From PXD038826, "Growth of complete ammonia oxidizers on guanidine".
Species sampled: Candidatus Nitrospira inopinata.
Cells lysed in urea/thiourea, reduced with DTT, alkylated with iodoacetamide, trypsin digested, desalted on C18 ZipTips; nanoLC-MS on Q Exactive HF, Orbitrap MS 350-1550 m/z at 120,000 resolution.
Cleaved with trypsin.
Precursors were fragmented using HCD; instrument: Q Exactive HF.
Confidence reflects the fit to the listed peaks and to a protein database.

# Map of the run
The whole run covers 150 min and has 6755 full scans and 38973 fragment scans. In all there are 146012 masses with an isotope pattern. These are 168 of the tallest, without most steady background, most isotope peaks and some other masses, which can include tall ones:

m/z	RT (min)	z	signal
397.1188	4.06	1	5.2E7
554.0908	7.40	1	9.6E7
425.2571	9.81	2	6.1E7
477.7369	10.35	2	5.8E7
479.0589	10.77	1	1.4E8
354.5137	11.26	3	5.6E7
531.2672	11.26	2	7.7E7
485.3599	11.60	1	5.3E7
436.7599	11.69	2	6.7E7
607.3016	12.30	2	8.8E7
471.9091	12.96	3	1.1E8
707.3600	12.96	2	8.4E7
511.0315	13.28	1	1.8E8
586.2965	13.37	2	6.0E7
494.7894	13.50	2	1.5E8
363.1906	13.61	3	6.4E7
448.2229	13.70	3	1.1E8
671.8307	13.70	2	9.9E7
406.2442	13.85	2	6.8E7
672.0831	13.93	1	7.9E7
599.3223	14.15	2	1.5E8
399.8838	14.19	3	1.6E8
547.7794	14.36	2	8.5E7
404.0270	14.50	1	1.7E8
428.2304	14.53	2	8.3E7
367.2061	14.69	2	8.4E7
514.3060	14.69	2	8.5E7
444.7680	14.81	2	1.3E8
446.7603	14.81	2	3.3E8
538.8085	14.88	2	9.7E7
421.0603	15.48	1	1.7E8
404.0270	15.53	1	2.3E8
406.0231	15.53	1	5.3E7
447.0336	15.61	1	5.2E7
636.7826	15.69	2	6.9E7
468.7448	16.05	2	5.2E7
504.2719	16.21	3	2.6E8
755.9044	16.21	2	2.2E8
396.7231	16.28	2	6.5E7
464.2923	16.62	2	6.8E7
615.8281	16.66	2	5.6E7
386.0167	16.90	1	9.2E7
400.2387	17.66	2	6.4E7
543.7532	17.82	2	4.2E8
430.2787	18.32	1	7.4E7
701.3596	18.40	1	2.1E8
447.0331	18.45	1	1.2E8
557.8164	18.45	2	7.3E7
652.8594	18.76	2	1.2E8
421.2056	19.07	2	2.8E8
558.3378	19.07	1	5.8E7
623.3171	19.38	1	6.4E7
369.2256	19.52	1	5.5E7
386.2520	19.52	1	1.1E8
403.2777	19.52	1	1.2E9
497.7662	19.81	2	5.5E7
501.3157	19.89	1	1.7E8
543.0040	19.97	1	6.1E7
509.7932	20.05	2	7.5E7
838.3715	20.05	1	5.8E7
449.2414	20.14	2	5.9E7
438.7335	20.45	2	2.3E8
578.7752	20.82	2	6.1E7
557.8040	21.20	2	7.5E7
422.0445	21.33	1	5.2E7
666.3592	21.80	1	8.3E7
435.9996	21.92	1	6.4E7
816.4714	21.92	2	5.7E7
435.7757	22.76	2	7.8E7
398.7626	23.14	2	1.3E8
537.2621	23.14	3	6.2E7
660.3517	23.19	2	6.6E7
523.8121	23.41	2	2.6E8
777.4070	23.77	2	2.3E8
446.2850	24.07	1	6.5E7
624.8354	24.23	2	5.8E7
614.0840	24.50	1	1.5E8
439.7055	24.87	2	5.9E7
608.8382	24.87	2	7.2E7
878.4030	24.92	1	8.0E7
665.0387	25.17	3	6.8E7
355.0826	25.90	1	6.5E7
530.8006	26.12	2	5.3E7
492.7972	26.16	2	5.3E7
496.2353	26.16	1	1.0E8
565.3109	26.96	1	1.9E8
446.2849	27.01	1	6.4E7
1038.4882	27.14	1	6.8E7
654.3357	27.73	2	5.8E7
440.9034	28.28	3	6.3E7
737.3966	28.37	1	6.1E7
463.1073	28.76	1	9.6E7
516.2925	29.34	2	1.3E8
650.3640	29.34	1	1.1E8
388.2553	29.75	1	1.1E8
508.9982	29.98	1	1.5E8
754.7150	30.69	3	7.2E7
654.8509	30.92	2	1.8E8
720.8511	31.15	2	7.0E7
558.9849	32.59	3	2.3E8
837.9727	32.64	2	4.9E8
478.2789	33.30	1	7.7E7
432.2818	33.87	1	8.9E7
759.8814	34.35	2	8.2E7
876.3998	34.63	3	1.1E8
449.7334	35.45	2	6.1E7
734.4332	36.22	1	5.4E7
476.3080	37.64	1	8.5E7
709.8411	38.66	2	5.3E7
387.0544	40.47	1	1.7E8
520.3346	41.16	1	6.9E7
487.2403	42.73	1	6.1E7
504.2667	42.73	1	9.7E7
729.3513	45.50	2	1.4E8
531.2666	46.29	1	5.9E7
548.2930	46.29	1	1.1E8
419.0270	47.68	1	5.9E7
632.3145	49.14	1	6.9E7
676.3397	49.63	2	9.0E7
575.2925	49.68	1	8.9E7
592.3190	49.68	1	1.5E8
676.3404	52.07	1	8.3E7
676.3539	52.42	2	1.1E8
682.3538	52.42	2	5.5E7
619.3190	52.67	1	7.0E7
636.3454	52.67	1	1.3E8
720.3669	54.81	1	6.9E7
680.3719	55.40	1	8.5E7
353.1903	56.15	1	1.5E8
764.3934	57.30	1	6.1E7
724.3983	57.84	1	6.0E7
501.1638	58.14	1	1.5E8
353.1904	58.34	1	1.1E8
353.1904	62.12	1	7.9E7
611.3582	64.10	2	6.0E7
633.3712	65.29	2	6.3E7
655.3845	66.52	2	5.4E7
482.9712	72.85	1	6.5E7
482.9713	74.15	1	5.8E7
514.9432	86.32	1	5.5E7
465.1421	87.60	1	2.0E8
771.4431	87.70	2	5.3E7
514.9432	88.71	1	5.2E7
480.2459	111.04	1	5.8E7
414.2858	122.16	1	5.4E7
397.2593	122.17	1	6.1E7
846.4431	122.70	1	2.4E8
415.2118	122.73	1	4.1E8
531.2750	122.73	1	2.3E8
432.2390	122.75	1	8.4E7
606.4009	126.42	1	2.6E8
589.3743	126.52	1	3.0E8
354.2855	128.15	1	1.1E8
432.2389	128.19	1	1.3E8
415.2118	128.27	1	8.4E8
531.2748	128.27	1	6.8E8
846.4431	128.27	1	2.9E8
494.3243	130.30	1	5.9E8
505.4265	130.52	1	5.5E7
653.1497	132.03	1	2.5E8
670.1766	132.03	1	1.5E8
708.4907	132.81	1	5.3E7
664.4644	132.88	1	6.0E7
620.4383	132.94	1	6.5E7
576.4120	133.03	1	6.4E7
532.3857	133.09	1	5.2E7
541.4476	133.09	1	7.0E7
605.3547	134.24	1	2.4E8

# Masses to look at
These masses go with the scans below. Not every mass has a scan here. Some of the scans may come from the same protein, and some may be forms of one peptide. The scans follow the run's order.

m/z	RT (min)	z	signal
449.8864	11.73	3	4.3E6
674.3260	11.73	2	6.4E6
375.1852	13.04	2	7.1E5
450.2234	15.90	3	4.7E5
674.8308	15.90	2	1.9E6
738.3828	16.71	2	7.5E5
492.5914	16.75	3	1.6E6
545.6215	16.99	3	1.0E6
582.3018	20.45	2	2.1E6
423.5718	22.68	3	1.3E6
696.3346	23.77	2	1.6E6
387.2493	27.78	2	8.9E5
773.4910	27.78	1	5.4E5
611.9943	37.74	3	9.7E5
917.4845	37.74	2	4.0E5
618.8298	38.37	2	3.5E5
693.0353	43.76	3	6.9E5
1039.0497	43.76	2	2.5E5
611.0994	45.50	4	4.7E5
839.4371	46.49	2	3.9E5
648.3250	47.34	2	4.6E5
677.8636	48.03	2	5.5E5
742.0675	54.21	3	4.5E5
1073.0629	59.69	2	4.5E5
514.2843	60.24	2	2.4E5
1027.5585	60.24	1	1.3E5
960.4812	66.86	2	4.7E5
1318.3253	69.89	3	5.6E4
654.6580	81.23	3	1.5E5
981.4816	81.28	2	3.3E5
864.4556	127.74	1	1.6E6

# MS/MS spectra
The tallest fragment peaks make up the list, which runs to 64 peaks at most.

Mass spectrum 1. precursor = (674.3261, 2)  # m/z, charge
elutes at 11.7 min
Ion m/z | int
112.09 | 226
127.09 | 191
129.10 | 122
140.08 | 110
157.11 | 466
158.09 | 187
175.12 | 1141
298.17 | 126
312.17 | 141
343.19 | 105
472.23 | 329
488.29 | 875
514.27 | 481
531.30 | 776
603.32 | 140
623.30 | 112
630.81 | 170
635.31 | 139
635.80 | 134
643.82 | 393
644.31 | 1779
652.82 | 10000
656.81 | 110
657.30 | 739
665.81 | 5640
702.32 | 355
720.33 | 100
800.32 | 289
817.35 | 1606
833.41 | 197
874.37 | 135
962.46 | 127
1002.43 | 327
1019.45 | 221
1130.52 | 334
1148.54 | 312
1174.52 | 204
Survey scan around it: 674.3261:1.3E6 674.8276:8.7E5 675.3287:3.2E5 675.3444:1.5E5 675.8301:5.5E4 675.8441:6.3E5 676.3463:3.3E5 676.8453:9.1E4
Ranked matches:
1. RWETEDGQK[Carbamyl]R, fairly high, 90%
Assigned peaks: y1 at 175.12, y4 at 531.30, b2 at 343.19, b3 at 472.23, b5 at 702.32, b6 at 817.35, b7 at 874.37, b8 at 1002.43, y1-H2O at 157.11, y1-NH3 at 158.09, y4-NH3 at 514.27, y9-NH3 at 1174.52, b6-NH3 at 800.32, parent-NH3++ at 665.81, imm(R-NH3) at 112.09

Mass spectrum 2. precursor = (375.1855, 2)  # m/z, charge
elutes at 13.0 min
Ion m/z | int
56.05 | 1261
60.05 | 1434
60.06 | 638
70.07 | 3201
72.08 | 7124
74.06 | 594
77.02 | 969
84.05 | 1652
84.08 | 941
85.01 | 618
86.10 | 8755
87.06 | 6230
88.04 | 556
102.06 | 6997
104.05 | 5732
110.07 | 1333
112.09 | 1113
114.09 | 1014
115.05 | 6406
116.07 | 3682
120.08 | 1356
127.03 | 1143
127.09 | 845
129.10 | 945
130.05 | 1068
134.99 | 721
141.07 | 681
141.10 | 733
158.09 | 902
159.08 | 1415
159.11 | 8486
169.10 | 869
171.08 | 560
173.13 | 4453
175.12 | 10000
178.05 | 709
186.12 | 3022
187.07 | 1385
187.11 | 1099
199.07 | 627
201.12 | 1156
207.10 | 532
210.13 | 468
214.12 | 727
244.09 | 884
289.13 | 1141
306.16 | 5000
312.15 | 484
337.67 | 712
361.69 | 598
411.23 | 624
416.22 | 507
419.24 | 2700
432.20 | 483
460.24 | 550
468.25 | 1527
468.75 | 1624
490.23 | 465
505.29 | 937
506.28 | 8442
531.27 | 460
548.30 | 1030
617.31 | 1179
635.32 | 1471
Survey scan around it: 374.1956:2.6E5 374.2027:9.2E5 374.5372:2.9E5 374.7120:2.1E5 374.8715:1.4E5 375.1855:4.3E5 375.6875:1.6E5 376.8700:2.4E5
Ranked matches:
1. GGESLMR, fairly high, 95%
Assigned peaks: y1 at 175.12, y2 at 306.16, y3 at 419.24, y4 at 506.28, y5 at 635.32, b2 at 115.05, b3 at 244.09, y1-NH3 at 158.09, y2-NH3 at 289.13, y5-H2O at 617.31, y6-H2O++ at 337.67, a2 at 87.06, internal GE-CO at 159.08, internal SL-CO at 173.13, internal GE at 187.07, internal SL at 201.12, imm(S) at 60.05, imm(E-H2O) at 84.05, imm(L/I) at 86.10, imm(E) at 102.06, imm(M) at 104.05, imm(R-NH3) at 112.09

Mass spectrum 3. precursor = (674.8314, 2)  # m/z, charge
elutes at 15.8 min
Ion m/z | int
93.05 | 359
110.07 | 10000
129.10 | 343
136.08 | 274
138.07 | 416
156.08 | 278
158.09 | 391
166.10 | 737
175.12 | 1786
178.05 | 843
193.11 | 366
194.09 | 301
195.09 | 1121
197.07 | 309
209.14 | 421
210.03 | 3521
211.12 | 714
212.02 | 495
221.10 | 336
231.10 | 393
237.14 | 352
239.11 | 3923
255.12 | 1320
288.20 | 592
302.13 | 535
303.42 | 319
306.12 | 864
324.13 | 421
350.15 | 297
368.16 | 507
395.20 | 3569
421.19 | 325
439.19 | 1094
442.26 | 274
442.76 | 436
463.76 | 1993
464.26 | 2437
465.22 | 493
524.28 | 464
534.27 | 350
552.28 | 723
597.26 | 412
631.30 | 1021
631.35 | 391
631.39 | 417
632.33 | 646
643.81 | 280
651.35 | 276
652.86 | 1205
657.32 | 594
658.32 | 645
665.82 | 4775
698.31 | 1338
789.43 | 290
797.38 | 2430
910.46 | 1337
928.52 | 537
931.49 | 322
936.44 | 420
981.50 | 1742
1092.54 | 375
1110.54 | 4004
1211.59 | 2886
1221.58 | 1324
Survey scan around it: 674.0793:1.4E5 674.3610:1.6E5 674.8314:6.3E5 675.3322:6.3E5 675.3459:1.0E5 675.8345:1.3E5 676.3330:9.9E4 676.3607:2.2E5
Ranked matches:
1. HTEAIVTSDYGR, high, 99%
Assigned peaks: y1 at 175.12, y3 at 395.20, y5 at 597.26, y6 at 698.31, y7 at 797.38, y8 at 910.46, y9 at 981.50, y10 at 1110.54, y11 at 1211.59, b2 at 239.11, b3 at 368.16, b4 at 439.19, b5 at 552.28, b6 at 651.35, y1-NH3 at 158.09, y10-H2O at 1092.54, b2-H2O at 221.10, b3-H2O at 350.15, b4-H2O at 421.19, b5-H2O at 534.27, b9-H2O at 936.44, a2 at 211.12, a5 at 524.28, parent-H2O++ at 665.82, internal TE at 231.10, internal TEA at 302.13, imm(H) at 110.07, imm(Y) at 136.08

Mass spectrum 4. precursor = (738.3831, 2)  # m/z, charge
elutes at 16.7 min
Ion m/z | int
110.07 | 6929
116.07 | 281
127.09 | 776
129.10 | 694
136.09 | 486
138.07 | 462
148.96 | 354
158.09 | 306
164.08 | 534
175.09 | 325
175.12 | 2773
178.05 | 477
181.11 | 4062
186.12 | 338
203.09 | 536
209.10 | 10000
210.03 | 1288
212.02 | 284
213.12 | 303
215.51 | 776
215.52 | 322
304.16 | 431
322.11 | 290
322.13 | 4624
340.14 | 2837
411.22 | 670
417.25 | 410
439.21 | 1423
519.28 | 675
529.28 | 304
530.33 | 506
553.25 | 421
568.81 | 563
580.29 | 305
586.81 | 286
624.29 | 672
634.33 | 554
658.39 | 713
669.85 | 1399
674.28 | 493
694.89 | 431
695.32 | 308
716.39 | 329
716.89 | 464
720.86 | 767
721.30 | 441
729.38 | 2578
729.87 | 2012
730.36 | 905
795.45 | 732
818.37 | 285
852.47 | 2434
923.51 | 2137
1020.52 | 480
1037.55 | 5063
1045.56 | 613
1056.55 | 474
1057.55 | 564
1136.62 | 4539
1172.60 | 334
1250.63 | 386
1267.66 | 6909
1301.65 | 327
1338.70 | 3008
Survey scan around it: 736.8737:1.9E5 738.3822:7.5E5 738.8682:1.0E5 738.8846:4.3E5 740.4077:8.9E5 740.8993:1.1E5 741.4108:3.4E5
Ranked matches:
1. HAMVNAGHQLLER, high, 99%
Assigned peaks: y1 at 175.12, y2 at 304.16, y3 at 417.25, y4 at 530.33, y5 at 658.39, y6 at 795.45, y7 at 852.47, y8 at 923.51, y9 at 1037.55, y9++ at 519.28, y10 at 1136.62, y10++ at 568.81, y11 at 1267.66, y11++ at 634.33, y12 at 1338.70, y12++ at 669.85, b2 at 209.10, b3 at 340.14, b4 at 439.21, b5 at 553.25, b6 at 624.29, b8 at 818.37, b11 at 1172.60, b11++ at 586.81, b12 at 1301.65, y1-NH3 at 158.09, y9-NH3 at 1020.52, y11-NH3 at 1250.63, b3-H2O at 322.13, a2 at 181.11, a4 at 411.22, parent-H2O++ at 729.38, parent-NH3++ at 729.87, internal AM-CO at 175.09, internal AM at 203.09, imm(H) at 110.07

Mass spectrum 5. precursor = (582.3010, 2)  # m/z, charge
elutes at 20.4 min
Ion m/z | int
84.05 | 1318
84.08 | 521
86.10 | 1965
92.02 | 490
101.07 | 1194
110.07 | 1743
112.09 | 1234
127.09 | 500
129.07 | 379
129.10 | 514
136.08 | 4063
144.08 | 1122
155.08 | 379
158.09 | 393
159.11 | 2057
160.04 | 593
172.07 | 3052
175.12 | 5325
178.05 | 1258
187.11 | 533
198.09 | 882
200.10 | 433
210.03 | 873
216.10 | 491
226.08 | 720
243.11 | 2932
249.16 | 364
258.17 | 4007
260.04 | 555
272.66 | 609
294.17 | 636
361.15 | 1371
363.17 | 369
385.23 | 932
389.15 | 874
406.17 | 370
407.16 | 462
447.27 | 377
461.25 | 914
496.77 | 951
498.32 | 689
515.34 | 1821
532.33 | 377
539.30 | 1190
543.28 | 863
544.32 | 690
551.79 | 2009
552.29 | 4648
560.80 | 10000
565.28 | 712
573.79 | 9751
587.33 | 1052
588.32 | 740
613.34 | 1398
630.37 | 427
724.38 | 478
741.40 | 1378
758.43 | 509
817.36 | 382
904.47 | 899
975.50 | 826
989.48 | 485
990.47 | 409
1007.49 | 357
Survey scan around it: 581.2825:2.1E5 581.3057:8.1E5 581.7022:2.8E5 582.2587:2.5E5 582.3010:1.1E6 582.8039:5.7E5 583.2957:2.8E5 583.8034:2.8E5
Ranked matches:
1. [Carbamyl]-QAYQDIARR, fairly high, 85%
2. something else, very low, 15%
Assigned peaks: y1 at 175.12, y4 at 515.34, y4++ at 258.17, y5 at 630.37, y6 at 758.43, y7++ at 461.25, y8++ at 496.77, b1 at 172.07, b2 at 243.11, b3 at 406.17, b8 at 989.48, y1-NH3 at 158.09, y3-NH3 at 385.23, y4-NH3 at 498.32, y5-NH3 at 613.34, y6-NH3 at 741.40, y7-NH3 at 904.47, y8-NH3 at 975.50, b2-NH3 at 226.08, b3-NH3 at 389.15, a1 at 144.08, parent-NH3++ at 573.79, internal AYQ at 363.17, internal YQD at 407.16, imm(Q-NH3) at 84.05, imm(L/I) at 86.10, imm(Q) at 101.07, imm(R-NH3) at 112.09, imm(Y) at 136.08

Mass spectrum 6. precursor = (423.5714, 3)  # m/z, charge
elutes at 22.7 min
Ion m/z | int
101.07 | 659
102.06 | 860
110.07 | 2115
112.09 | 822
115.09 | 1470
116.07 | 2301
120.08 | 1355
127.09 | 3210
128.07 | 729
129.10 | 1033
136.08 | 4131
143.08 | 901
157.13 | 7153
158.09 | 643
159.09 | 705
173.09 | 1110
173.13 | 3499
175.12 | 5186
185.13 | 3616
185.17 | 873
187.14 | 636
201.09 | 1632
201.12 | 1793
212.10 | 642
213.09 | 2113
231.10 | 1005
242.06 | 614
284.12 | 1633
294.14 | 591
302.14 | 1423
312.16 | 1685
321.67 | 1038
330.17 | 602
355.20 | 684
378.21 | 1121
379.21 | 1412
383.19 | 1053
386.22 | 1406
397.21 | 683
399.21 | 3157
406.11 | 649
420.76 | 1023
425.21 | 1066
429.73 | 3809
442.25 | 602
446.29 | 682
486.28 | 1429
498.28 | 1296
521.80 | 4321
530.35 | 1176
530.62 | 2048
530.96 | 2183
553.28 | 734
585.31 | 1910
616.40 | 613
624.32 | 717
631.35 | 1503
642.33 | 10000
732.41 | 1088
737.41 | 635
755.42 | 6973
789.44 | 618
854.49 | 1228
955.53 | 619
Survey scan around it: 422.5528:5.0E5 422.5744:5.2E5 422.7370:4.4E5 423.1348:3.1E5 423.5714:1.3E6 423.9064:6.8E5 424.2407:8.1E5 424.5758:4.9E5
Ranked matches:
1. LAETVLGSVSHR, high, 99%
Assigned peaks: y1 at 175.12, y3 at 399.21, y4 at 498.28, y5 at 585.31, y6 at 642.33, y6++ at 321.67, y7 at 755.42, y7++ at 378.21, y8 at 854.49, y9 at 955.53, b2 at 185.13, y1-NH3 at 158.09, y6-H2O at 624.32, y7-H2O at 737.41, b4-H2O at 397.21, a2 at 157.13, internal AE-CO at 173.09, internal TV-CO at 173.13, internal AE at 201.09, internal TV at 201.12, internal ET-H2O at 213.09, internal ET at 231.10, internal AET-H2O at 284.12, internal AET at 302.14, internal ETV-H2O at 312.16, internal ETV at 330.17, imm(E) at 102.06, imm(H) at 110.07, imm(R-NH3) at 112.09

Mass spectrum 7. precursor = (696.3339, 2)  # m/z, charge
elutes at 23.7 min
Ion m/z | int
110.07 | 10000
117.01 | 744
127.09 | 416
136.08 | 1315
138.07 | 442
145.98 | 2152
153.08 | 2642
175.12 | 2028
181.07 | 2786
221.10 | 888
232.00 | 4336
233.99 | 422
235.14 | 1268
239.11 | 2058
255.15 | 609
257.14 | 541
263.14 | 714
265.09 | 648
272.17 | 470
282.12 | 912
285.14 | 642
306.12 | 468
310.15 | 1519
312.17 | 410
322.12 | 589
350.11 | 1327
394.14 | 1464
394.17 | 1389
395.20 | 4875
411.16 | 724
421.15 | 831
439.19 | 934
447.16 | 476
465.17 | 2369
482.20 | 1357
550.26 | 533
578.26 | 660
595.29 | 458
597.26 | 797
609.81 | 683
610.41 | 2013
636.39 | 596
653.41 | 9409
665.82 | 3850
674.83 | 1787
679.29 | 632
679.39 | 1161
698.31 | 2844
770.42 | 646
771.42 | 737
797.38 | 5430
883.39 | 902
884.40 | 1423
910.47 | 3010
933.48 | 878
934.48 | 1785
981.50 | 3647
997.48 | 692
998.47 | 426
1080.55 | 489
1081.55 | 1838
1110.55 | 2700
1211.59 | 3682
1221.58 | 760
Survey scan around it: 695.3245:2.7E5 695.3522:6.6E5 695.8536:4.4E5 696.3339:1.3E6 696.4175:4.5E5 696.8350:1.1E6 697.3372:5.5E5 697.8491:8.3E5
Relative to scan 3, the neutral mass is about 43.00 Da heavier. The peaks in common include scan 3's y3, y5, y6, y7, y8, y9, y10 and y11. Shifted by that mass: scan 3's b2 to 282.12, b3 to 411.16, b4 to 482.20, b5 to 595.29.
Ranked matches:
1. [Carbamyl]-HTEAIVTSDYGR, fairly high, 90%
Assigned peaks: y1 at 175.12, y3 at 395.20, y5 at 597.26, y6 at 698.31, y7 at 797.38, y8 at 910.47, y9 at 981.50, y10 at 1110.55, y11 at 1211.59, b1 at 181.07, b2 at 282.12, b3 at 411.16, b4 at 482.20, b5 at 595.29, a1 at 153.08, imm(H) at 110.07, imm(Y) at 136.08

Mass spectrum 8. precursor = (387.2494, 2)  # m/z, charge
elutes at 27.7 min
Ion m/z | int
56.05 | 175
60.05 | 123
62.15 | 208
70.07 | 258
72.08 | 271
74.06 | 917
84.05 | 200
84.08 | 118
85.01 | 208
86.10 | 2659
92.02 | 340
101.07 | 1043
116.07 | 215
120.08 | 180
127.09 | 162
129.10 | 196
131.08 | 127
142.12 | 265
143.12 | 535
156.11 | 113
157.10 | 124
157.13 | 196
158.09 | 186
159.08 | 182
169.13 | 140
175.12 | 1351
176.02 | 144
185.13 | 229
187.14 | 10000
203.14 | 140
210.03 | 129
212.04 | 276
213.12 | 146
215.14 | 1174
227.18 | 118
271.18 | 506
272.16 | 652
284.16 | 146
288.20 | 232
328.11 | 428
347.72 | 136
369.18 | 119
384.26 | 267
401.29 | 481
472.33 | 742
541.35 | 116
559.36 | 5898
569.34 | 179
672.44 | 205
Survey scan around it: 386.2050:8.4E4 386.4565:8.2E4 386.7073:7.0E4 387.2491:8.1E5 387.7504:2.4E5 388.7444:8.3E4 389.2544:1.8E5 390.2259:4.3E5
Ranked matches:
1. TLSALLR, high, 99%
Assigned peaks: y1 at 175.12, y2 at 288.20, y3 at 401.29, y4 at 472.33, y5 at 559.36, y6 at 672.44, b2 at 215.14, y1-NH3 at 158.09, y2-NH3 at 271.18, y3-NH3 at 384.26, y5-H2O at 541.35, b3-H2O at 284.16, a1 at 74.06, a2 at 187.14, internal SA-CO at 131.08, internal AL-CO at 157.13, internal SA at 159.08, internal AL at 185.13, internal LL at 227.18, internal LSA at 272.16, imm(S) at 60.05, imm(L/I) at 86.10

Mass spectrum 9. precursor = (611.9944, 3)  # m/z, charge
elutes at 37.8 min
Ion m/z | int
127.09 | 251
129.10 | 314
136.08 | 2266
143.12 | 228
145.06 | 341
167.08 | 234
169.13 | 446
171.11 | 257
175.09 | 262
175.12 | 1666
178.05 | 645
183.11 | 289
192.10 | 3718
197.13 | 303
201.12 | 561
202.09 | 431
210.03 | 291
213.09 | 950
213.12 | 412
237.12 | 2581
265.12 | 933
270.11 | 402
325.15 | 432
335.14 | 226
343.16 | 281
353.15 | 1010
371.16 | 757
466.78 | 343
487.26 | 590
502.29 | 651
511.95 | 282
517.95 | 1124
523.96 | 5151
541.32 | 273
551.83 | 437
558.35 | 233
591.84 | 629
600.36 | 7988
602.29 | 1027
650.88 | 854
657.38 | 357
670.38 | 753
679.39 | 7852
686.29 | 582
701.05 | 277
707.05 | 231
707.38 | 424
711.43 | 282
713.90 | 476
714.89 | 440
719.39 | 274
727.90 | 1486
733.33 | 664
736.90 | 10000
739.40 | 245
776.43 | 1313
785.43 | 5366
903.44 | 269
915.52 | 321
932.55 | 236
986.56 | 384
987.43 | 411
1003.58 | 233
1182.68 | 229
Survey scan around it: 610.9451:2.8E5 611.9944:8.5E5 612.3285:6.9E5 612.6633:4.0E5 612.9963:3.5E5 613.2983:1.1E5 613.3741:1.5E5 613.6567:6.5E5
Ranked matches:
1. YTPN[Deamidated]GTPVAGFGLAVGRR, high, 99%
Assigned peaks: y1 at 175.12, y5 at 558.35, y9 at 932.55, y9++ at 466.78, y10 at 1003.58, y10++ at 502.29, y11++ at 551.83, y12++ at 600.36, y13++ at 650.88, y14++ at 679.39, y15++ at 736.90, y16++ at 785.43, y16+++ at 523.96, b2 at 265.12, y5-NH3 at 541.32, y7-NH3 at 711.43, y9-NH3 at 915.52, y10-NH3 at 986.56, y12-NH3 at 1182.68, y12-NH3++ at 591.84, y14-H2O++ at 670.38, y15-H2O++ at 727.90, y16-H2O++ at 776.43, a2 at 237.12, internal VA-CO at 143.12, internal PV-CO at 169.13, internal VA at 171.11, internal PV at 197.13, internal PN[Deamidated] at 213.09, internal PN[Deamidated]G at 270.11, internal TPN[Deamidated]G at 371.16, imm(Y) at 136.08

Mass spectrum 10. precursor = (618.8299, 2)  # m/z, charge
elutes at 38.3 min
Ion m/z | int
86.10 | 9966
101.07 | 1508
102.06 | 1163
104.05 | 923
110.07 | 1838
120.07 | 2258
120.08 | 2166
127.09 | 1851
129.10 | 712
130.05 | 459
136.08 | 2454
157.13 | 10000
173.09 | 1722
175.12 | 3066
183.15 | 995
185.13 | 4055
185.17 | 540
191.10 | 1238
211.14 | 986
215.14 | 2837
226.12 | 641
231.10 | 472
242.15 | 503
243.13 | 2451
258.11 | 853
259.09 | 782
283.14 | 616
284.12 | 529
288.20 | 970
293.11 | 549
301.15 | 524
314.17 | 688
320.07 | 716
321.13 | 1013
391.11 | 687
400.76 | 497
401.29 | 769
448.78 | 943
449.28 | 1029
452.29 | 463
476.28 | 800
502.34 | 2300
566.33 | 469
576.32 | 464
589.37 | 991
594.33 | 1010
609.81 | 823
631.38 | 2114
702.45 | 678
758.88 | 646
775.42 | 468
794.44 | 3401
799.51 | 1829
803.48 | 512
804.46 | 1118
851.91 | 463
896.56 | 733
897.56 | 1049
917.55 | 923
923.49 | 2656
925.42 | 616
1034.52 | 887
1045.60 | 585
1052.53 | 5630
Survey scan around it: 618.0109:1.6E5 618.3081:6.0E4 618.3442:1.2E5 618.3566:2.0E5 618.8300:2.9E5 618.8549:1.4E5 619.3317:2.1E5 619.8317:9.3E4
Ranked matches:
1. AIEEYETILR, high, 99%
Assigned peaks: y1 at 175.12, y2 at 288.20, y3 at 401.29, y4 at 502.34, y5 at 631.38, y6 at 794.44, y7 at 923.49, y8 at 1052.53, b2 at 185.13, b3 at 314.17, y8-H2O at 1034.52, a2 at 157.13, internal TI at 215.14, internal ET at 231.10, internal IE at 243.13, internal EE at 259.09, internal EY at 293.11, imm(L/I) at 86.10, imm(E) at 102.06, imm(Y) at 136.08

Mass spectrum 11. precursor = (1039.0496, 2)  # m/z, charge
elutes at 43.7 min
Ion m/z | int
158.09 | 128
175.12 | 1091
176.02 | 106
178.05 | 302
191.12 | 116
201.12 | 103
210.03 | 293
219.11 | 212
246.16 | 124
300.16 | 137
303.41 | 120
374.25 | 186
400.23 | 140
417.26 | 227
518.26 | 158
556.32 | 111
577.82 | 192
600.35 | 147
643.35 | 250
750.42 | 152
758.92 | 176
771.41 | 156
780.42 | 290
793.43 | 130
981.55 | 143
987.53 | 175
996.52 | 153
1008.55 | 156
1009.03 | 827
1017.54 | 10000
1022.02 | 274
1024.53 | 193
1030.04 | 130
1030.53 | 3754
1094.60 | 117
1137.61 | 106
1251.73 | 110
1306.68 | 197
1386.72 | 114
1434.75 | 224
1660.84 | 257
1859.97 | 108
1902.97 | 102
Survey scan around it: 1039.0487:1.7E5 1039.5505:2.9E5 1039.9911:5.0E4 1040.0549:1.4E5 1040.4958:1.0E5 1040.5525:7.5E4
Ranked matches:
1. FALGELYELNRQPEK[Carbamyl]AR, fairly high, 90%
Assigned peaks: y1 at 175.12, y2 at 246.16, y3 at 417.26, y5 at 643.35, y6 at 771.41, y9++ at 577.82, y12++ at 780.42, b2 at 219.11, b5 at 518.26, b11 at 1306.68, b12 at 1434.75, b14 at 1660.84, b16 at 1902.97, y1-NH3 at 158.09, y3-NH3 at 400.23, y8-NH3 at 1024.53, y9-NH3 at 1137.61, a2 at 191.12, parent-H2O++ at 1030.04, parent-NH3++ at 1030.53, internal LGE at 300.16

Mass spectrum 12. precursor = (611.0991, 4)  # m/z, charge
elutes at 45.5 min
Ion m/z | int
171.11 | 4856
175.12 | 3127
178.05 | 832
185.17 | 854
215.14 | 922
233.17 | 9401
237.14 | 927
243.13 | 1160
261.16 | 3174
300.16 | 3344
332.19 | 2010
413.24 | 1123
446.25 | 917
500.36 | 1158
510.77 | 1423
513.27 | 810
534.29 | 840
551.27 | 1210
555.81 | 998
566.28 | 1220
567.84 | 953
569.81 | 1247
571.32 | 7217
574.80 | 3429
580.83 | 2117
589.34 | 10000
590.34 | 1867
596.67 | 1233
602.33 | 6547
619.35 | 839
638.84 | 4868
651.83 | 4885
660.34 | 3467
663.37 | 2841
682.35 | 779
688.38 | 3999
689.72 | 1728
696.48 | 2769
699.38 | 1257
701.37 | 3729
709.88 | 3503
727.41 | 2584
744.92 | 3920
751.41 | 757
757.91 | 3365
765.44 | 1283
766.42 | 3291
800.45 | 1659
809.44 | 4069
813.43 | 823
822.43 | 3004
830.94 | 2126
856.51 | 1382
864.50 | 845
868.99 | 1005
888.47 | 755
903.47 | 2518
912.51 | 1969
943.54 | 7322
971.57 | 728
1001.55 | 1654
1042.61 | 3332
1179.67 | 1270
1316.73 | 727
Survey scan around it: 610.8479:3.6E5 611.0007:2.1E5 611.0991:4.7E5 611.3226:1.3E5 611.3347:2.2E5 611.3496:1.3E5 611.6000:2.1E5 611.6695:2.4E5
Ranked matches:
1. FLLGSVSHAIVHHVSC[Carbamidomethyl]PVLVIR with an M+1 precursor, high, 99%
Assigned peaks: y1 at 175.12, y4 at 500.36, y6 at 696.48, y7 at 856.51, y8 at 943.54, y9 at 1042.61, y10 at 1179.67, y10++ at 590.34, y11 at 1316.73, y15++ at 868.99, y19+++ at 689.72, y20+++ at 727.41, b2 at 261.16, a2 at 233.17

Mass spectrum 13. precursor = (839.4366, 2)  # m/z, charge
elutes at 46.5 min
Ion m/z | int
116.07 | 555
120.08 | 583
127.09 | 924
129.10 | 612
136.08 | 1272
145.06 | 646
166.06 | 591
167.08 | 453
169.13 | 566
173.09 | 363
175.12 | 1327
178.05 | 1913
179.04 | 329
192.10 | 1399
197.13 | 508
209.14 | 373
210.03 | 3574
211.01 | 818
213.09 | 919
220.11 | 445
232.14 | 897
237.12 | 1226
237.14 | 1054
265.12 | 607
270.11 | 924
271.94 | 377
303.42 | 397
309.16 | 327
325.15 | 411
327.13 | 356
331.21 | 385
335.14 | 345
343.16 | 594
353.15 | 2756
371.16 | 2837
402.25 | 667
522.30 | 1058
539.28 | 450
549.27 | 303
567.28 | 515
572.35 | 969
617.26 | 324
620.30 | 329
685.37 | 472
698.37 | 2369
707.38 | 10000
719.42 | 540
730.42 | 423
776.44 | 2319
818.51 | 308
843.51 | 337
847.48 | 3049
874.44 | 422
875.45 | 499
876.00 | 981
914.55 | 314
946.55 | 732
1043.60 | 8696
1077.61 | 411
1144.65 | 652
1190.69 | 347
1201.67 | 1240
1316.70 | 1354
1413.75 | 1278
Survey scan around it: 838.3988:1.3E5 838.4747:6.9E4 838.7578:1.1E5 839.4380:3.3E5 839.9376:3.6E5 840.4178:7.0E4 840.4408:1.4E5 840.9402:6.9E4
Compared with scan 9, the neutral mass is about 156.10 Da lighter. Recurring here: that scan's b2 and y1. Moved by the same mass, divided by the ion's charge: that scan's y5 to 402.25 (y4 here), y9 to 776.44 (y8 here), y10 to 847.48 (y9 here), y12++ to 522.30 (y11++ here), y16++ to 707.38 (y15++ here).
Ranked matches:
1. YTPN[Deamidated]GTPVAGFGLAVGR, high, 99%
Assigned peaks: y1 at 175.12, y2 at 232.14, y3 at 331.21, y4 at 402.25, y6 at 572.35, y7 at 719.42, y8 at 776.44, y9 at 847.48, y10 at 946.55, y11 at 1043.60, y11++ at 522.30, y12 at 1144.65, y13 at 1201.67, y14 at 1316.70, y15 at 1413.75, y15++ at 707.38, b2 at 265.12, y15-H2O++ at 698.37, b6-H2O at 617.26, a2 at 237.12, internal PV-CO at 169.13, internal PV at 197.13, internal PN[Deamidated] at 213.09, internal PN[Deamidated]G at 270.11, internal TPN[Deamidated]G at 371.16, internal PN[Deamidated]GTPV at 567.28, imm(F) at 120.08, imm(Y) at 136.08

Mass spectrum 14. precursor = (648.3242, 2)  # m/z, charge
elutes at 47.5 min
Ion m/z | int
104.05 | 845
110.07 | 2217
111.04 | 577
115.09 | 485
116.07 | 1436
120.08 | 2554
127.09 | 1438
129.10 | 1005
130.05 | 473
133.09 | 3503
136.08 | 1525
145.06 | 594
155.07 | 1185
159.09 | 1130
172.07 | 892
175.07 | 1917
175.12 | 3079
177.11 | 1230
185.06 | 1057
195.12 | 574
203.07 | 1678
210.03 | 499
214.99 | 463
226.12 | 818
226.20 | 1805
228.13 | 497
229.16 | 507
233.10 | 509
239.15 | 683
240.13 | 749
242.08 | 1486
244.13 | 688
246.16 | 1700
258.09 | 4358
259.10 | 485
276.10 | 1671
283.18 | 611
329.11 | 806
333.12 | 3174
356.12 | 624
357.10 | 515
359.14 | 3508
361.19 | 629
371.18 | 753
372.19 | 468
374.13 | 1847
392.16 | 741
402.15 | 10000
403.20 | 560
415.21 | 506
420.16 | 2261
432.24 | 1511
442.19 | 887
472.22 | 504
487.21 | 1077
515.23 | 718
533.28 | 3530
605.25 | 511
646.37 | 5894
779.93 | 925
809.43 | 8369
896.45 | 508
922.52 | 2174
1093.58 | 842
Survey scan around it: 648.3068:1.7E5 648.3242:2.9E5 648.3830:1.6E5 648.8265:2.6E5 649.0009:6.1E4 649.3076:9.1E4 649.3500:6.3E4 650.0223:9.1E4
Ranked matches:
1. DSGNLYLTWAR, high, 99%
Assigned peaks: y1 at 175.12, y2 at 246.16, y3 at 432.24, y4 at 533.28, y5 at 646.37, y6 at 809.43, y7 at 922.52, y9 at 1093.58, b2 at 203.07, b4 at 374.13, b5 at 487.21, y3-NH3 at 415.21, b2-H2O at 185.06, b3-H2O at 242.08, b4-H2O at 356.12, b4-NH3 at 357.10, a2 at 175.07, internal SG at 145.06, internal GN at 172.07, internal NL at 228.13, internal SGN at 259.10, internal SGNL at 372.19, imm(Y) at 136.08, imm(W) at 159.09

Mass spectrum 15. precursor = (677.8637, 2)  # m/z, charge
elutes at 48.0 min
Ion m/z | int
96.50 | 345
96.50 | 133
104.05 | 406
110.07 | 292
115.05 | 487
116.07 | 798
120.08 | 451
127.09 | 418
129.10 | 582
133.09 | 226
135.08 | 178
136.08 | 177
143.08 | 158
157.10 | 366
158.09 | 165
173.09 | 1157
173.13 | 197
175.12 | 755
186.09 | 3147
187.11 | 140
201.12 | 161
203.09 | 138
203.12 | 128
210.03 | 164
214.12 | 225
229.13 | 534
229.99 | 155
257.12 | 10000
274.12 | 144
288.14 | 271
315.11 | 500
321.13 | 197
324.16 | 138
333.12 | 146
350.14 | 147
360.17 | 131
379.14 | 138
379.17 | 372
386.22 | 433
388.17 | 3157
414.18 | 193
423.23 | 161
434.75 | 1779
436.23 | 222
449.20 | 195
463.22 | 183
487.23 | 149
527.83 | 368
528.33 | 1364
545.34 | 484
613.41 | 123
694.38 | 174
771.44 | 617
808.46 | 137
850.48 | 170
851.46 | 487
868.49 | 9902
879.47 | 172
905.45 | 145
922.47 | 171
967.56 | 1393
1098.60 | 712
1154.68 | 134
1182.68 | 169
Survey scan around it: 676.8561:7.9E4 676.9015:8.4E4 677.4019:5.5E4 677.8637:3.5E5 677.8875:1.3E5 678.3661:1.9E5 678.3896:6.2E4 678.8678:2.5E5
Ranked matches:
1. [Carbamyl]-AAAMVPPEVATVR, fairly high, 90%
Assigned peaks: y1 at 175.12, y5 at 545.34, y7 at 771.44, y7++ at 386.22, y8 at 868.49, y8++ at 434.75, y9 at 967.56, y10 at 1098.60, b1 at 115.05, b2 at 186.09, b3 at 257.12, b4 at 388.17, b5 at 487.23, y8-H2O at 850.48, y8-NH3 at 851.46, a2 at 158.09, a3 at 229.13, a4 at 360.17, internal AA at 143.08, internal AT at 173.09, internal TV-CO at 173.13, internal TV at 201.12, internal AM at 203.09, internal AAM at 274.12, internal PPE at 324.16, internal VPPE at 423.23, imm(M) at 104.05

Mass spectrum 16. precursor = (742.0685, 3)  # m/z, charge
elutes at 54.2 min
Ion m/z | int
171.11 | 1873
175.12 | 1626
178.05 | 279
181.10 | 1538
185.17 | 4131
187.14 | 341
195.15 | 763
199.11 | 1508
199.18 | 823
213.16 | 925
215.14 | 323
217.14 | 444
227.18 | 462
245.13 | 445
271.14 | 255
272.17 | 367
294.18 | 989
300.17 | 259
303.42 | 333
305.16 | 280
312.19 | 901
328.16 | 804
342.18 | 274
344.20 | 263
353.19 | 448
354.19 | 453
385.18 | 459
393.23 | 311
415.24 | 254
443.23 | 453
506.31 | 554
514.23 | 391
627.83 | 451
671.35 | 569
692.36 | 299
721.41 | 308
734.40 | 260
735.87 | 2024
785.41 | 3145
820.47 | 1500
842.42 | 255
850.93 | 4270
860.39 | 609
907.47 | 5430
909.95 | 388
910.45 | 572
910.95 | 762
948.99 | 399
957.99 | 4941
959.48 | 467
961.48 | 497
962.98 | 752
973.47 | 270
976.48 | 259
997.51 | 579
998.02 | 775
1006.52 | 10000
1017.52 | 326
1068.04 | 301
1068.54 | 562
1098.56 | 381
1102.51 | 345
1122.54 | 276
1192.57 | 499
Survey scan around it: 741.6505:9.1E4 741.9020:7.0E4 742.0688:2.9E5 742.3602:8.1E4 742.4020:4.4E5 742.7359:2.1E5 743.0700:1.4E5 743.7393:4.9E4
Ranked matches:
1. VIPTLMVSERYDSNILAFR, high, 99%
Assigned peaks: y1 at 175.12, y3 at 393.23, y4 at 506.31, y7 at 820.47, y9 at 1098.56, y10++ at 627.83, y11++ at 692.36, y12++ at 735.87, y13++ at 785.41, y14++ at 850.93, y15++ at 907.47, y16++ at 957.99, y17++ at 1006.52, y17+++ at 671.35, b2 at 213.16, y2-NH3 at 305.16, y14-NH3++ at 842.42, y16-H2O++ at 948.99, y17-H2O++ at 997.51, y17-NH3++ at 998.02, b2-H2O at 195.15, a2 at 185.17, internal PT-CO at 171.11, internal PT-H2O at 181.10, internal TL-CO at 187.14, internal PT at 199.11, internal IL-CO at 199.18, internal TL at 215.14, internal LM-CO at 217.14, internal IL at 227.18, internal LM at 245.13, internal IPT-H2O at 294.18, internal IPT at 312.19, internal LMV at 344.20, internal PTLM at 443.23

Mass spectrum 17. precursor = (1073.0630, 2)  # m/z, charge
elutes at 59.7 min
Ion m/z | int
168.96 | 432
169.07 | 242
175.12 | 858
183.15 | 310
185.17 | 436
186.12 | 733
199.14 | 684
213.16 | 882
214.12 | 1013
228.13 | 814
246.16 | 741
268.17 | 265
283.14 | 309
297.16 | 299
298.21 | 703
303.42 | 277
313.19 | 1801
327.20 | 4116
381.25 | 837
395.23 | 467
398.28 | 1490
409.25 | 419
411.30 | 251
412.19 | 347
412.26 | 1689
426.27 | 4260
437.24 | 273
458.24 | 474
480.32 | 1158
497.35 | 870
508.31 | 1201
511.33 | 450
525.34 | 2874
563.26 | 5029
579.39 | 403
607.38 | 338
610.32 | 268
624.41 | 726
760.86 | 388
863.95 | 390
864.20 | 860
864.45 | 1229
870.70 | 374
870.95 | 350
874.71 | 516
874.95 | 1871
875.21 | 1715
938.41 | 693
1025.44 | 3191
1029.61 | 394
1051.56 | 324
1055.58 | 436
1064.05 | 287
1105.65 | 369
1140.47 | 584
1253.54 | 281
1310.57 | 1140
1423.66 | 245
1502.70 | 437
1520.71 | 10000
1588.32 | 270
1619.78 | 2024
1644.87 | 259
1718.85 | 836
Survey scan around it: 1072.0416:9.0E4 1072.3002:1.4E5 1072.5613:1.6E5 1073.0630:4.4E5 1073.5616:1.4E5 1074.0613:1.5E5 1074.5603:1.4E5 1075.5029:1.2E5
Ranked matches:
1. VLNVVVPIGLDSPYDGMEAR with an M+1 precursor, high, 99%
Assigned peaks: y1 at 175.12, y2 at 246.16, y5 at 563.26, y8 at 938.41, y9 at 1025.44, y10 at 1140.47, y11 at 1253.54, y12 at 1310.57, y13 at 1423.66, y14 at 1520.71, y14++ at 760.86, y15 at 1619.78, y16 at 1718.85, b2 at 213.16, b3 at 327.20, b4 at 426.27, b5 at 525.34, b6 at 624.41, y14-H2O at 1502.70, b4-NH3 at 409.25, b5-NH3 at 508.31, b6-NH3 at 607.38, a2 at 185.17, a4 at 398.28, a5 at 497.35, parent-NH3++ at 1064.05, internal NV-CO at 186.12, internal VV at 199.14, internal NV at 214.12, internal LN at 228.13, internal PIG at 268.17, internal VVV at 298.21, internal NVV at 313.19, internal PIGL at 381.25, internal NVVV at 412.26

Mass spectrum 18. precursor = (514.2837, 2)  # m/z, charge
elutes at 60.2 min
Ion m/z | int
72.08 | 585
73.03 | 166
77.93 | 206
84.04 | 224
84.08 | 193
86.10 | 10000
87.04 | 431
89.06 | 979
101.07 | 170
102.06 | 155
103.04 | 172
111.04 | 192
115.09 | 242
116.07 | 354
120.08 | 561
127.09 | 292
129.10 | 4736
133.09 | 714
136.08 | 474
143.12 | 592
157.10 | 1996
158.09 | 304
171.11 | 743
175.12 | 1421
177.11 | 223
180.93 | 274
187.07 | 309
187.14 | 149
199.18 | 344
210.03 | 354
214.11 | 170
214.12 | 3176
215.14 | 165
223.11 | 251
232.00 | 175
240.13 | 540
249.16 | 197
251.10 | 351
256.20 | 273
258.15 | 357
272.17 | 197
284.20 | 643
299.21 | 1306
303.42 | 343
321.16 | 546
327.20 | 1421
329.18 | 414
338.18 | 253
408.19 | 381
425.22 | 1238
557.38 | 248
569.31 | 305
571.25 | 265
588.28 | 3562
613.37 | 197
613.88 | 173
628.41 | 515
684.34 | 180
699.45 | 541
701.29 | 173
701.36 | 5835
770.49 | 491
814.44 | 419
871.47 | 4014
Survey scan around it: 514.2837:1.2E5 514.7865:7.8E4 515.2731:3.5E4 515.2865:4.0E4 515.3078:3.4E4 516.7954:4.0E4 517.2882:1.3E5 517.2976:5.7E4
Ranked matches:
1. [Carbamyl]-IGILYSYR, fairly high, 90%
Assigned peaks: y1 at 175.12, y2 at 338.18, y3 at 425.22, y4 at 588.28, y5 at 701.36, y6 at 814.44, y7 at 871.47, b1 at 157.10, b2 at 214.12, b3 at 327.20, y1-NH3 at 158.09, y2-NH3 at 321.16, y3-NH3 at 408.19, y4-NH3 at 571.25, y5-NH3 at 684.34, a1 at 129.10, a3 at 299.21, internal GI-CO at 143.12, internal GI at 171.11, internal YS-CO at 223.11, internal YS at 251.10, internal GIL at 284.20, imm(L/I) at 86.10, imm(Y) at 136.08

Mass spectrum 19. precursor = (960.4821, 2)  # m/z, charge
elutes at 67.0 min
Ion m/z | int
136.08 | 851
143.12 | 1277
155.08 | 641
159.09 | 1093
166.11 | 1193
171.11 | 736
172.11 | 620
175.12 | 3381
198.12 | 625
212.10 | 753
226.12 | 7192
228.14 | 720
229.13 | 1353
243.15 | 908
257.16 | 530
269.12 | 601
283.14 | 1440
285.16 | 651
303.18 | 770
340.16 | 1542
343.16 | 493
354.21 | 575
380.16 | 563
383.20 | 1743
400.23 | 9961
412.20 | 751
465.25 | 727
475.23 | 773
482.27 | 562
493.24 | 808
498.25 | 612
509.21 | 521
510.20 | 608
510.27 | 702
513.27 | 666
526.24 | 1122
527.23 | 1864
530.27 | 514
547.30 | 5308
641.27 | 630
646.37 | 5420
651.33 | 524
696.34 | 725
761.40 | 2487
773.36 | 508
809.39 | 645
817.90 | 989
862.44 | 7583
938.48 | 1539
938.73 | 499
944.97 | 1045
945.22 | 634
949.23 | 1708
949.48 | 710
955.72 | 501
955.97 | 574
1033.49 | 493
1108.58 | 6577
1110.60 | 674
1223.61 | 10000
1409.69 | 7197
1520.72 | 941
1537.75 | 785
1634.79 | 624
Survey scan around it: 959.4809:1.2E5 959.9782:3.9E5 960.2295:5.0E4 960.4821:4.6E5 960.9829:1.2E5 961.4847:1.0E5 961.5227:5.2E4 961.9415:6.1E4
Ranked matches:
1. GIGGPQWDFVTDVFPGAR with an M+1 precursor, high, 99%
Assigned peaks: y1 at 175.12, y3 at 303.18, y4 at 400.23, y5 at 547.30, y6 at 646.37, y7 at 761.40, y8 at 862.44, y10 at 1108.58, y11 at 1223.61, y12 at 1409.69, y13 at 1537.75, y14 at 1634.79, y14++ at 817.90, b2 at 171.11, b3 at 228.14, b4 at 285.16, b6 at 510.27, b7 at 696.34, y2-NH3 at 229.13, y4-NH3 at 383.20, y5-NH3 at 530.27, y13-NH3 at 1520.72, y14-NH3++ at 809.39, b6-NH3 at 493.24, a2 at 143.12, a4 at 257.16, a6 at 482.27, internal GP at 155.08, internal PQ-CO at 198.12, internal GGP at 212.10, internal PQ at 226.12, internal GPQ at 283.14, internal GGPQ at 340.16, internal PQW at 412.20, internal PQWD at 527.23, internal PQWDFV at 773.36, imm(W) at 159.09

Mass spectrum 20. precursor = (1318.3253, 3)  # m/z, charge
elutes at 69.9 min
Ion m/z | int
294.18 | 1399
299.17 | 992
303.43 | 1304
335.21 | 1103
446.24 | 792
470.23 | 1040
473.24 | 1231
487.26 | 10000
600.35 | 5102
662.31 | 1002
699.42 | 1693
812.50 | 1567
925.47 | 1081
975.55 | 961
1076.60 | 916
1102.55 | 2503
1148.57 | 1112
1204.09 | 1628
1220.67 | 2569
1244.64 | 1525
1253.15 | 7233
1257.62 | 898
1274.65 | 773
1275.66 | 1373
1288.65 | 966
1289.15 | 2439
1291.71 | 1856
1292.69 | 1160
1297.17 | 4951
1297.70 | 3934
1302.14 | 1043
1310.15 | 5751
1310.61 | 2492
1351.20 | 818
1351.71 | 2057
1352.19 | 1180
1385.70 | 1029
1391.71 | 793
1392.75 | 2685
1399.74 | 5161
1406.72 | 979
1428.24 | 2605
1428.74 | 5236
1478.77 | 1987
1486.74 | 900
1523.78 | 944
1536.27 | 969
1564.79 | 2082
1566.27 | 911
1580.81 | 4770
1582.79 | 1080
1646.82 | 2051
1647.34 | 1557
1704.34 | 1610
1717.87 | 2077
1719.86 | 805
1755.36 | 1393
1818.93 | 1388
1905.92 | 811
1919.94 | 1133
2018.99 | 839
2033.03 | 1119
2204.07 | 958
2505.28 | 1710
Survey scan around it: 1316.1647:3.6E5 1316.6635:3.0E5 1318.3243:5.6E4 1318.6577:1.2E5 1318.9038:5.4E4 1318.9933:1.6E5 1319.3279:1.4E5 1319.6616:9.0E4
Ranked matches:
1. FLGQTDYGDTGPPVPLFDLTTHGMTAGSTYLVLPSQR, high, 99%
Assigned peaks: y4 at 487.26, y5 at 600.35, y6 at 699.42, y7 at 812.50, y8 at 975.55, y9 at 1076.60, y11 at 1220.67, y12 at 1291.71, y13 at 1392.75, y14 at 1523.78, y15 at 1580.81, y16 at 1717.87, y17 at 1818.93, y18 at 1919.94, y19 at 2033.03, y23 at 2505.28, y23++ at 1253.15, y25++ at 1351.20, y26++ at 1399.74, y27++ at 1428.24, y28++ at 1478.77, y29++ at 1536.27, y30++ at 1564.79, b4 at 446.24, b6 at 662.31, y4-NH3 at 470.23, y23-NH3++ at 1244.64, internal PPV at 294.18, internal LGQ at 299.17, internal PLFD at 473.24, y25++ isotope at 1351.71, y27++ isotope at 1428.74

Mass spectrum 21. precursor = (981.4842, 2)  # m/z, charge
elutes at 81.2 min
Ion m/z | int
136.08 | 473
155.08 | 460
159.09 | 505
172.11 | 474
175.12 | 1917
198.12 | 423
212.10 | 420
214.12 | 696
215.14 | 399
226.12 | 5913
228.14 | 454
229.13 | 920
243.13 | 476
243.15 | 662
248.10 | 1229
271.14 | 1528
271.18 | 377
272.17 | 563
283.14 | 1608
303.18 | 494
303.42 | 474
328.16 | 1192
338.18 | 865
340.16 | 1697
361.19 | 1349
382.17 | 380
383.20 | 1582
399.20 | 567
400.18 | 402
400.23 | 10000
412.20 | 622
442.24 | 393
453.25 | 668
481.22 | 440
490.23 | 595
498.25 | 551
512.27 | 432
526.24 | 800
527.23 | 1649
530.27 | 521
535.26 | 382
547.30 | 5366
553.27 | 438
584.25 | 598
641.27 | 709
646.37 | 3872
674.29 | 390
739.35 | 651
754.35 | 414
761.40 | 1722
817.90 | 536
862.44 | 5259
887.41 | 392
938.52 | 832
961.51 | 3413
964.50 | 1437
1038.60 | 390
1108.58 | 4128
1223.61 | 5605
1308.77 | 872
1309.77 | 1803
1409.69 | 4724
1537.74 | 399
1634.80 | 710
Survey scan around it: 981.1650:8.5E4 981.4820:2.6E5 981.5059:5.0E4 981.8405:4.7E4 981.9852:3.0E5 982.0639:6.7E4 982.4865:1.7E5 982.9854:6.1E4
Ranked matches:
1. [Carbamyl]-GIGGPQWDFVTDVFPGAR, fairly high, 85%
2. something else, very low, 15%
Assigned peaks: y1 at 175.12, y3 at 303.18, y4 at 400.23, y5 at 547.30, y6 at 646.37, y7 at 761.40, y8 at 862.44, y9 at 961.51, y10 at 1108.58, y11 at 1223.61, y12 at 1409.69, y13 at 1537.74, y14 at 1634.80, y14++ at 817.90, b2 at 214.12, b3 at 271.14, b4 at 328.16, b6 at 553.27, b7 at 739.35, y2-NH3 at 229.13, y4-NH3 at 383.20, y5-NH3 at 530.27, b6-H2O at 535.26, a3 at 243.15, internal GP at 155.08, internal PQ-CO at 198.12, internal GGP at 212.10, internal PQ at 226.12, internal IGG at 228.14, internal GPQ at 283.14, internal GGPQ at 340.16, internal PQW at 412.20, internal PQWD at 527.23, internal PQWDF at 674.29, imm(W) at 159.09

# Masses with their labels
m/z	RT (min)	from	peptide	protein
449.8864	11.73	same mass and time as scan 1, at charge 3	RWETEDGQK[Carbamyl]R	ssb
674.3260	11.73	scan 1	RWETEDGQK[Carbamyl]R	ssb
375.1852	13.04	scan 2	GGESLMR	proA
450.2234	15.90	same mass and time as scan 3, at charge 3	HTEAIVTSDYGR	proA
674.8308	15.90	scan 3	HTEAIVTSDYGR	proA
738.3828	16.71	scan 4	HAMVNAGHQLLER	Putative Universal stress protein (A0A0S4KMD4)
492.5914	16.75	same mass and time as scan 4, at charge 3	HAMVNAGHQLLER	Putative Universal stress protein (A0A0S4KMD4)
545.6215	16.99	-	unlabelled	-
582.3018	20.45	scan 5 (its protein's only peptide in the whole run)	[Carbamyl]-QAYQDIARR	DUF1318 domain-containing protein (A0A0S4KYE8) (rests on one peptide)
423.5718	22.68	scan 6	LAETVLGSVSHR	Putative Universal stress protein (A0A0S4KMD4)
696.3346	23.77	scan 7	[Carbamyl]-HTEAIVTSDYGR	proA
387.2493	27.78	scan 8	TLSALLR	Tetratricopeptide repeat protein (A0A0S4KQE5)
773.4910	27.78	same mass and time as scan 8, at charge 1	TLSALLR	Tetratricopeptide repeat protein (A0A0S4KQE5)
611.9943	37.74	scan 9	YTPN[Deamidated]GTPVAGFGLAVGRR	ssb
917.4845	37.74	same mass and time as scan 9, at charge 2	YTPN[Deamidated]GTPVAGFGLAVGRR	ssb
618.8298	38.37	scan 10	AIEEYETILR	Tetratricopeptide repeat protein (A0A0S4KQE5)
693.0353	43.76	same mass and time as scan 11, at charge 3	FALGELYELNRQPEK[Carbamyl]AR	Tetratricopeptide repeat protein (A0A0S4KQE5)
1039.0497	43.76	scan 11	FALGELYELNRQPEK[Carbamyl]AR	Tetratricopeptide repeat protein (A0A0S4KQE5)
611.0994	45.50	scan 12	FLLGSVSHAIVHHVSC[Carbamidomethyl]PVLVIR with an M+1 precursor	Putative Universal stress protein (A0A0S4KMD4)
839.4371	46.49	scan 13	YTPN[Deamidated]GTPVAGFGLAVGR	ssb
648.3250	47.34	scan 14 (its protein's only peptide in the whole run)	DSGNLYLTWAR	Uncharacterized protein (A0A0S4KTF1) (rests on one peptide)
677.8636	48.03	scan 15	[Carbamyl]-AAAMVPPEVATVR	Putative Universal stress protein (A0A0S4KMD4)
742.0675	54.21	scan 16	VIPTLMVSERYDSNILAFR	Uncharacterized protein (A0A0S4KSB7)
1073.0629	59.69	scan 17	VLNVVVPIGLDSPYDGMEAR with an M+1 precursor	Putative Universal stress protein (A0A0S4KMD4)
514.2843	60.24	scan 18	[Carbamyl]-IGILYSYR	Uncharacterized protein (A0A0S4KSB7)
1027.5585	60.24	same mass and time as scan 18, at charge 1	[Carbamyl]-IGILYSYR	Uncharacterized protein (A0A0S4KSB7)
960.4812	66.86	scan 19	GIGGPQWDFVTDVFPGAR with an M+1 precursor	Uncharacterized protein (A0A0S4KSB7)
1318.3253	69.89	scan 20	FLGQTDYGDTGPPVPLFDLTTHGMTAGSTYLVLPSQR	Uncharacterized protein (A0A0S4KSB7)
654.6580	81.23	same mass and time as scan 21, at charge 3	[Carbamyl]-GIGGPQWDFVTDVFPGAR	Uncharacterized protein (A0A0S4KSB7)
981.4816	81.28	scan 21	[Carbamyl]-GIGGPQWDFVTDVFPGAR	Uncharacterized protein (A0A0S4KSB7)
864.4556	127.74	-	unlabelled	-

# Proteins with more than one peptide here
- Scans 1, 9 and 13: 3 peptides of Single-stranded DNA-binding protein (ssb, A0A0S4KPH7, Candidatus Nitrospira). These scans cover residues 21-38 and 84-93 of its 133 residues.
- Scans 2, 3 and 7: 2 peptides of Gamma-glutamyl phosphate reductase (proA, A0A0S4KTQ8, Candidatus Nitrospira). These scans cover residues 220-226 and 355-366 of its 432 residues.
- Scans 4, 6, 12, 15 and 17: 5 peptides of Putative Universal stress protein (NITINOP_0612, A0A0S4KMD4, Candidatus Nitrospira). These scans cover residues 59-84, 118-129, 181-200 and 264-285 of its 285 residues.
- Scans 8, 10 and 11: 3 peptides of Tetratricopeptide repeat protein (NITINOP_0410, A0A0S4KQE5, Candidatus Nitrospira). These scans cover residues 304-320, 475-481 and 662-671 of its 796 residues.
- Scans 16, 18, 19, 20 and 21: 4 peptides of Uncharacterized protein (NITINOP_2389, A0A0S4KSB7, Candidatus Nitrospira). These scans cover residues 42-78 and 197-241 of its 429 residues.